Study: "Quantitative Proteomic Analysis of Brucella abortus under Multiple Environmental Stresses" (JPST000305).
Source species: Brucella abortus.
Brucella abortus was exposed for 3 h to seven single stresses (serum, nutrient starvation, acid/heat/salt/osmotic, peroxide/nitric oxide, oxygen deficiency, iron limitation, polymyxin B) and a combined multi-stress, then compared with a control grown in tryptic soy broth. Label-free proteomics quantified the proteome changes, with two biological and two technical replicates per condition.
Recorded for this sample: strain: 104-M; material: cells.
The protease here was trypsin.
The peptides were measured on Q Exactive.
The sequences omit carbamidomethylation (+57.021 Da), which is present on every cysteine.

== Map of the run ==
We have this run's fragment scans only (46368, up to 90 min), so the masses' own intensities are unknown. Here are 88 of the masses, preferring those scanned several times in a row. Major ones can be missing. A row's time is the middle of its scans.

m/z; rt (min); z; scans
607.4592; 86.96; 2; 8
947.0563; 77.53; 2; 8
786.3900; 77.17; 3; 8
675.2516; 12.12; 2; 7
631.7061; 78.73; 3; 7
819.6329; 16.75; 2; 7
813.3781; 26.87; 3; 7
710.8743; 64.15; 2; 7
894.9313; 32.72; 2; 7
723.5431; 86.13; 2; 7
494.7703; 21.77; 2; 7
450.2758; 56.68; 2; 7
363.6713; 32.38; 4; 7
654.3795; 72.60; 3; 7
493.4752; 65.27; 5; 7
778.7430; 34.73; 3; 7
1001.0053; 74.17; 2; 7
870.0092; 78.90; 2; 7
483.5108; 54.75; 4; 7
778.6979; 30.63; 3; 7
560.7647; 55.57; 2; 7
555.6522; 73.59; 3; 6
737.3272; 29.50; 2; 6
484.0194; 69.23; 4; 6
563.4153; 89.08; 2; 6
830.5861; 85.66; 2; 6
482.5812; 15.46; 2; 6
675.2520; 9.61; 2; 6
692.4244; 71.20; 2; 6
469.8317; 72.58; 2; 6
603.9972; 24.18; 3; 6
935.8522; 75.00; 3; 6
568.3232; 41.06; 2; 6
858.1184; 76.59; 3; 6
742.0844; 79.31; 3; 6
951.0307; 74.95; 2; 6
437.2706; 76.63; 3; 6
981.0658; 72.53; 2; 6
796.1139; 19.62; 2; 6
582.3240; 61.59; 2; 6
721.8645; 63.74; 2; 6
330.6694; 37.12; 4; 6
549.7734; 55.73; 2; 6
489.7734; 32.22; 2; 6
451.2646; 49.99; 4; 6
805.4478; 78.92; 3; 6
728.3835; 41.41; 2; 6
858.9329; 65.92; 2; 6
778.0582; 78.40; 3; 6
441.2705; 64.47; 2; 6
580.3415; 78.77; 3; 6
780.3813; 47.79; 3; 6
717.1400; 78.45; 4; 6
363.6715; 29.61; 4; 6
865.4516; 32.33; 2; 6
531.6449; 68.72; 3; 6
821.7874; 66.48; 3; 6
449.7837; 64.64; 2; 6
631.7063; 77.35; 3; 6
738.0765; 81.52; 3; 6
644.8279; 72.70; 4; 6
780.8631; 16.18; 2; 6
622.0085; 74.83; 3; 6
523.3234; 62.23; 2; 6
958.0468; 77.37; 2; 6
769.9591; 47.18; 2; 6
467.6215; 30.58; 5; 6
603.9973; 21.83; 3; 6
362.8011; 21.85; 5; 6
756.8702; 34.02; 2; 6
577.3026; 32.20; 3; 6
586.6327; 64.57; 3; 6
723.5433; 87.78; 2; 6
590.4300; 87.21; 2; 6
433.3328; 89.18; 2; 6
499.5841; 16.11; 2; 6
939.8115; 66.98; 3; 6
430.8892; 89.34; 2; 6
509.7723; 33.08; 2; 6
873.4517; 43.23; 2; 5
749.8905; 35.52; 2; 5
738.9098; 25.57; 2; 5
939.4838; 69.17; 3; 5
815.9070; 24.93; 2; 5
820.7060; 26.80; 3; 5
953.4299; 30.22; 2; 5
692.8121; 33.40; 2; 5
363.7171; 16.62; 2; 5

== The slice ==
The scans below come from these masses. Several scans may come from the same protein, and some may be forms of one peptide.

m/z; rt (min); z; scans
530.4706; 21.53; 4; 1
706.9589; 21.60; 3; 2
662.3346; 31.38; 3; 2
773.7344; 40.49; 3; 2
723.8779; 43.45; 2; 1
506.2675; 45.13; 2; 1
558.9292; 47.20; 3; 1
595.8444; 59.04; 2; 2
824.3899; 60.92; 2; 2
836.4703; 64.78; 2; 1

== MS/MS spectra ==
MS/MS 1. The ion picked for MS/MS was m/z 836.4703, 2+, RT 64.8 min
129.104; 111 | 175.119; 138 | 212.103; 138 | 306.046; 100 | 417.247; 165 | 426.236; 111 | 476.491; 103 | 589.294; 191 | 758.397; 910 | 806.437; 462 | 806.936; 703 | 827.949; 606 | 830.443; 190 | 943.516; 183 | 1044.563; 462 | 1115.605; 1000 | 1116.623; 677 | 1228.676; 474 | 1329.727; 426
Peptide: AASITIATLQIGDIER
Est. probability: 99%
Ion assignments:
175.119	y1
417.247	y3
589.294	y5
830.443	y7
943.516	y8
1044.563	y9
1115.605	y10
1228.676	y11
1329.727	y12
212.103	b3-H2O
426.236	b5-H2O
827.949	parent-NH3(2+)

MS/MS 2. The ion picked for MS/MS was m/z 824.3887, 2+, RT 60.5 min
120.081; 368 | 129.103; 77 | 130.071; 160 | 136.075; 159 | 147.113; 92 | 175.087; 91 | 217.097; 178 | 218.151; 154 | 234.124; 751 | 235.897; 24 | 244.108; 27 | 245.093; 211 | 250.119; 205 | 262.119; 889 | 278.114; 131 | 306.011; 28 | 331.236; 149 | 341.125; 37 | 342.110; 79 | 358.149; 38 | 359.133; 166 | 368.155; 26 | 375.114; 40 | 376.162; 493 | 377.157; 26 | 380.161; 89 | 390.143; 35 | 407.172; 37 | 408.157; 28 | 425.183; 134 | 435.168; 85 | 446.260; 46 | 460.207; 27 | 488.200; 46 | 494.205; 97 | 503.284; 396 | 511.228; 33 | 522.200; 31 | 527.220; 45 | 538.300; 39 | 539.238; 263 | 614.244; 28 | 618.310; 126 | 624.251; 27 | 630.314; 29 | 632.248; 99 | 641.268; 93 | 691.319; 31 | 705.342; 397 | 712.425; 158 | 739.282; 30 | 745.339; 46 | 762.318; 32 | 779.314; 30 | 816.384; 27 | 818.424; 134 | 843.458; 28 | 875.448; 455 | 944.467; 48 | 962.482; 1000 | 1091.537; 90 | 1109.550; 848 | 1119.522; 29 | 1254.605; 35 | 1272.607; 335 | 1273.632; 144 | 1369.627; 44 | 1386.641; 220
Peptide: NFNYFSGLSDGDIAK
Est. probability: 99%
Ion assignments:
147.113	y1
218.151	y2
331.236	y3
446.260	y4
503.284	y5
618.310	y6
705.342	y7
818.424	y8
875.448	y9
962.482	y10
1109.550	y11
1272.607	y12
1386.641	y13
262.119	b2
376.162	b3
129.103	y1-H2O
944.467	y10-H2O
1091.537	y11-H2O
1254.605	y12-H2O
1369.627	y13-NH3
244.108	b2-H2O
245.093	b2-NH3
358.149	b3-H2O
359.133	b3-NH3
522.200	b4-NH3
234.124	a2
250.119	int. NY-CO
278.114	int. NY
375.114	int. SDGD
425.183	int. FNY
120.081	immonium F
136.075	immonium Y

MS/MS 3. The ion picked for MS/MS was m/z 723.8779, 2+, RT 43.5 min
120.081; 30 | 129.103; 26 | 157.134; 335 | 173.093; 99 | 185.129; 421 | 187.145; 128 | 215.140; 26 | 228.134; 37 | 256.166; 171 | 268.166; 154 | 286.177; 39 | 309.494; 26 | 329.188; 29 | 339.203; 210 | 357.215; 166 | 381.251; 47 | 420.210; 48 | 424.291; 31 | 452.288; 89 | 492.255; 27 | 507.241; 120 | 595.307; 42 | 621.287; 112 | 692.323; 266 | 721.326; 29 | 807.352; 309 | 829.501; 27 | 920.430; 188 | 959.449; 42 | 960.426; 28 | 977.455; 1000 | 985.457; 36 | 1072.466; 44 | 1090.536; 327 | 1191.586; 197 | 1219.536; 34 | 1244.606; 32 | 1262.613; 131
Peptide: ALATLGLDANSTGDK
Est. probability: 99%
Ion assignments:
420.210	y4
507.241	y5
621.287	y6
692.323	y7
807.352	y8
920.430	y9
977.455	y10
1090.536	y11
1191.586	y12
1262.613	y13
185.129	b2
256.166	b3
357.215	b4
129.103	y1-H2O
959.449	y10-H2O
960.426	y10-NH3
1244.606	y13-H2O
339.203	b4-H2O
452.288	b5-H2O
157.134	a2
173.093	int. AT
187.145	int. TL-CO
215.140	int. TL
268.166	int. LAT-H2O
286.177	int. LAT
Looks chimeric with: GAVFSSNYEYPGR, charge 2, m/z 723.84; its peaks: b3 228.134, y4 492.255, y9 1072.466, y10 1219.536

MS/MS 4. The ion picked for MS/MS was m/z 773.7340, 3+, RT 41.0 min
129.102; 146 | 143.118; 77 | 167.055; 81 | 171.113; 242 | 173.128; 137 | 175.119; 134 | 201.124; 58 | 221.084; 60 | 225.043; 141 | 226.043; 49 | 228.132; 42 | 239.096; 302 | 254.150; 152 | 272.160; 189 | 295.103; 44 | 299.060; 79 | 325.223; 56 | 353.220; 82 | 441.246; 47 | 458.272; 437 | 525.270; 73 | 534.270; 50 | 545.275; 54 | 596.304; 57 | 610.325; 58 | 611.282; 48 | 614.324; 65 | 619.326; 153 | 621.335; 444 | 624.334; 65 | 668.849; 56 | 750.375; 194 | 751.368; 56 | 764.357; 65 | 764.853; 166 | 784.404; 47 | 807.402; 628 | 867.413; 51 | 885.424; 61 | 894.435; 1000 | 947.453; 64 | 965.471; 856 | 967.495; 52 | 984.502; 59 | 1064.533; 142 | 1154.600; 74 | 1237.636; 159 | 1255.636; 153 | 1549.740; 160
Peptide: not identified

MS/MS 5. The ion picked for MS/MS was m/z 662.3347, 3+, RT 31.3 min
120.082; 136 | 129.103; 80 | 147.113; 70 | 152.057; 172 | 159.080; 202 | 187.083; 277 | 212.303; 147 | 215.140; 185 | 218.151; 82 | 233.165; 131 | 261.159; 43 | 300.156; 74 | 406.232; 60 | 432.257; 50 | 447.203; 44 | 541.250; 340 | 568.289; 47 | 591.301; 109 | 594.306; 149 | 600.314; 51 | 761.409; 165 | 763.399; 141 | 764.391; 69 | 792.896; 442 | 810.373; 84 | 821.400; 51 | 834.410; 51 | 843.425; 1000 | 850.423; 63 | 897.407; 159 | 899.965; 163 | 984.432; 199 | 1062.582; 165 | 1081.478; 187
Peptide: DAITGHRPTWSTAANSTAK
Est. probability: 99%
Ion assignments:
147.113	y1
218.151	y2
406.232	y4
763.399	y8
850.423	y9
764.391	y14(2+)
792.896	y15(2+)
843.425	y16(2+)
899.965	y17(2+)
600.314	y17(3+)
300.156	b3
568.289	b10(2+)
129.103	y1-H2O
834.410	y16-H2O(2+)
159.080	a2
215.140	int. IT

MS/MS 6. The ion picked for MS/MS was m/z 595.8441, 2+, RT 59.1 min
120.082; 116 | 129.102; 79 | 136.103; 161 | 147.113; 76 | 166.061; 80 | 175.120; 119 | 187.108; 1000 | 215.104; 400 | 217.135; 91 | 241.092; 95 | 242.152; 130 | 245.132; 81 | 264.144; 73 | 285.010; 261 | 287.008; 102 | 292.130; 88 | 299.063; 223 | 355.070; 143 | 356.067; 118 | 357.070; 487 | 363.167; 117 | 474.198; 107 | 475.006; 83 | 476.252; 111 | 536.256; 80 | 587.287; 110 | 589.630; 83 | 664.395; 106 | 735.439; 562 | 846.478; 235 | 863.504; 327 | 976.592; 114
Peptide: DVIQAYQLLK
Est. probability: 99%
Ion assignments:
147.113	y1
664.395	y5
735.439	y6
863.504	y7
976.592	y8
215.104	b2
129.102	y1-H2O
846.478	y7-NH3
187.108	a2
242.152	int. IQ
292.130	int. YQ
363.167	int. QAY
476.252	int. IQAY

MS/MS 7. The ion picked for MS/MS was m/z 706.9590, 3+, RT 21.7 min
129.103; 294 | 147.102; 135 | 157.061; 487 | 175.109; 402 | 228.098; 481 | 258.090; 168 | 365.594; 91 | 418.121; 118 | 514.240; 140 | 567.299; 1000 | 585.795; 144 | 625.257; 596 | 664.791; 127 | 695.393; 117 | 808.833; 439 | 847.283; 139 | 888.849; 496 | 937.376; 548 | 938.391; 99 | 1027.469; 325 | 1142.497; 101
Peptide: SSAPCCQWDGCDKPGTHR
Est. probability: 90%
Ion assignments:
567.299	y5
695.393	y6
1027.469	y9
514.240	y9(2+)
1142.497	y10
664.791	y11(2+)
808.833	y13(2+)
888.849	y14(2+)
937.376	y15(2+)
625.257	y15(3+)
157.061	b2-H2O
228.098	b3-H2O
258.090	int. PC
418.121	int. PCC
847.283	int. PCCQWD

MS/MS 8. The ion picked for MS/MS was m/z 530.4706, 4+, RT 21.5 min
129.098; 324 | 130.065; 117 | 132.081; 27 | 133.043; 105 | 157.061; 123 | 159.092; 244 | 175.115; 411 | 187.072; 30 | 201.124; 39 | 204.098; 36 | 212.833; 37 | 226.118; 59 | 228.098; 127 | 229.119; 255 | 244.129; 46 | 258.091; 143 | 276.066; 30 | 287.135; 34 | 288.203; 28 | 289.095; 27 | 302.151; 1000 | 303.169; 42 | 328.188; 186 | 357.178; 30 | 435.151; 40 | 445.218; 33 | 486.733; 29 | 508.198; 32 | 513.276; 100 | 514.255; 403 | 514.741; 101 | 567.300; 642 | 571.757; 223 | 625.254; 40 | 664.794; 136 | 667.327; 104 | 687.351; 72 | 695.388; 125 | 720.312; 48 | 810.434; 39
Same neutral mass as scan 7, at another charge and at about the same time. Recurring here: scan 7's y5, y6, y11(2+) and y15(3+).
Peptide: SSAPCCQWDGCDKPGTHR
Est. probability: 90%
Ion assignments:
567.300	y5
695.388	y6
810.434	y7
571.757	y10(2+)
664.794	y11(2+)
625.254	y15(3+)
720.312	y12-NH3(2+)
157.061	b2-H2O
228.098	b3-H2O
133.043	immonium C(cam)
159.092	immonium W

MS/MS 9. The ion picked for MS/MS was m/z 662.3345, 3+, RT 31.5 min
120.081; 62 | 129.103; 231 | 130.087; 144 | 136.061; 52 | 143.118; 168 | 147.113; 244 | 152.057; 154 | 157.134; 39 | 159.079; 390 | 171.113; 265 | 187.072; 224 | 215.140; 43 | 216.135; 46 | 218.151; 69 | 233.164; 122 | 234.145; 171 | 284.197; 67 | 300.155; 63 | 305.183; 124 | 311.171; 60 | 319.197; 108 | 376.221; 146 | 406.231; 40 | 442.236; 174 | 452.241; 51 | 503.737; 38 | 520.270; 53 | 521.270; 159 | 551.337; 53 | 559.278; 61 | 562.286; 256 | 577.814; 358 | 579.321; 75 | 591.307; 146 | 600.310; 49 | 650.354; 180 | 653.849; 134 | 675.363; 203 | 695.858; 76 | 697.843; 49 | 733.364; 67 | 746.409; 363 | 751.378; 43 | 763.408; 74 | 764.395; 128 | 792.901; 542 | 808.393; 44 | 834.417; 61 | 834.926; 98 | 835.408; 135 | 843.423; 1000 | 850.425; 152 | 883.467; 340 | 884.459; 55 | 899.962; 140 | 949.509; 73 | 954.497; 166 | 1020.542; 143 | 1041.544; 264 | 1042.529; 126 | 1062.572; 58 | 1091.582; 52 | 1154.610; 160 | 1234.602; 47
The same precursor as scan 5 and at about the same time. Shared peaks include that scan's y4, y8, y9, y14(2+), y15(2+), y16(2+), y17(2+) and y17(3+).
Peptide: DAITGHRPTWSTAANSTAK
Est. probability: 99%
Ion assignments:
147.113	y1
218.151	y2
319.197	y3
406.231	y4
520.270	y5
591.307	y6
763.408	y8
850.425	y9
1234.602	y12
695.858	y13(2+)
764.395	y14(2+)
792.901	y15(2+)
843.423	y16(2+)
899.962	y17(2+)
600.310	y17(3+)
187.072	b2
300.155	b3
751.378	b7
697.843	b13(2+)
733.364	b14(2+)
129.103	y1-H2O
130.087	y1-NH3
834.417	y16-H2O(2+)
559.278	b10-H2O(2+)
159.079	a2
215.140	int. IT
Looks chimeric with: AVLSAHAIGEAASK, charge 2, m/z 662.87; its peaks: b2 171.113, y2 234.145, b3 284.197, y3 305.183, y4 376.221, y6 562.286, b6 579.321, y7 675.363, y8 746.409, y9 883.467, b10 949.509, y10 954.497, b11 1020.542, b12 1091.582, y12 1154.610

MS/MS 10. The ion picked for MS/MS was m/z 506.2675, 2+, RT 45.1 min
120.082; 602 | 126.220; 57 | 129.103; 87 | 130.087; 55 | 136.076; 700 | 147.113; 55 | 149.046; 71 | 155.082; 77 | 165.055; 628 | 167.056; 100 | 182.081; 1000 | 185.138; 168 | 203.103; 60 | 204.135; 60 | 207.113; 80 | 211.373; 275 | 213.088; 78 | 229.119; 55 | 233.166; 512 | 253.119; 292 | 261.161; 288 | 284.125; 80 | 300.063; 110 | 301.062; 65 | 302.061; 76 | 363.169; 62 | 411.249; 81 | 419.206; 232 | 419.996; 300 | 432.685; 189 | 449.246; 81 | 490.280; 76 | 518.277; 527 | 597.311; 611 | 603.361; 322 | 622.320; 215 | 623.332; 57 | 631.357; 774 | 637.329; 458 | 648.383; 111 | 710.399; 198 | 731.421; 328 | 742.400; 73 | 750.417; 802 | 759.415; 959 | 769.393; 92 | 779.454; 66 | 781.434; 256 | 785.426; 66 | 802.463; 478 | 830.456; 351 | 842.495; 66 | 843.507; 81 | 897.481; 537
Peptide: FRDVIQAY
Est. probability: 98%
Ion assignments:
182.081	y1
253.119	y2
419.206	b3
518.277	b4
631.357	b5
759.415	b6
830.456	b7
363.169	y3-H2O
742.400	b6-NH3
490.280	a4
603.361	a5
731.421	a6
802.463	a7
120.082	immonium F
136.076	immonium Y

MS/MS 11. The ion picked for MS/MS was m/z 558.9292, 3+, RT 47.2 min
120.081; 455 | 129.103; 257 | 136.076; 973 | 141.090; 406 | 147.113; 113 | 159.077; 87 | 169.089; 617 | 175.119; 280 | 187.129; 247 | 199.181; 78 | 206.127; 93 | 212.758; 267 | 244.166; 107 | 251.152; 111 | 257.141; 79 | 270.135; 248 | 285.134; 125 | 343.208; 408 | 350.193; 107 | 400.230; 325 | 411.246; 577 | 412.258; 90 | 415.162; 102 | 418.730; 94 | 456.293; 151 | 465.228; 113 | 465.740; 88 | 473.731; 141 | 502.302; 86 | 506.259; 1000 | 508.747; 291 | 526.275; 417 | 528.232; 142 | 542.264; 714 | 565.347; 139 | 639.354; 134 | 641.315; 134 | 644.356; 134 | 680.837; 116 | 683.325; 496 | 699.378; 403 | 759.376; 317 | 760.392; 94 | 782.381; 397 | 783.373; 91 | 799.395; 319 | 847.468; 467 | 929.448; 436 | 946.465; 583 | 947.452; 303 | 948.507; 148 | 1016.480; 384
Peptide: EGEYLHFCIDHVR
Est. probability: 99%
Ion assignments:
175.119	y1
411.246	y3
206.127	y3(2+)
526.275	y4
639.354	y5
799.395	y6
946.465	y7
473.731	y7(2+)
542.264	y8(2+)
159.077	a2
120.081	immonium F
136.076	immonium Y

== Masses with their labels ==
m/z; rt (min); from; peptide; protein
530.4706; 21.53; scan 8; SSAPCCQWDGCDKPGTHR; DnaJ domain protein (Q57AN3)
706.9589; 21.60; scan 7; SSAPCCQWDGCDKPGTHR; DnaJ domain protein (Q57AN3)
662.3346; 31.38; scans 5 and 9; DAITGHRPTWSTAANSTAK; DnaJ domain protein (Q57AN3)
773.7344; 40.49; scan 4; unlabelled; -
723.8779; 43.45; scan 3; ALATLGLDANSTGDK; DnaJ domain protein (Q57AN3)
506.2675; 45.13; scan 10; FRDVIQAY; DnaJ domain protein (Q57AN3)
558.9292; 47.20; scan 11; EGEYLHFCIDHVR; DnaJ domain protein (Q57AN3)
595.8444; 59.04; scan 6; DVIQAYQLLK; DnaJ domain protein (Q57AN3)
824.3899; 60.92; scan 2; NFNYFSGLSDGDIAK; DnaJ domain protein (Q57AN3)
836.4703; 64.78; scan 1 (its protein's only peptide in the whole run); AASITIATLQIGDIER; TIGR02281 family clan AA aspartic protease (Q57DP2) (rests on one peptide)

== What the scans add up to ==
- Scans 2, 3, 5, 6, 7, 8, 9, 10 and 11: 7 peptides of DnaJ domain protein (BruAb1_1999, Q57AN3). These scans cover residues 23-40, 48-60, 65-79, 83-101, 152-166 and 193-204 of its 209 residues.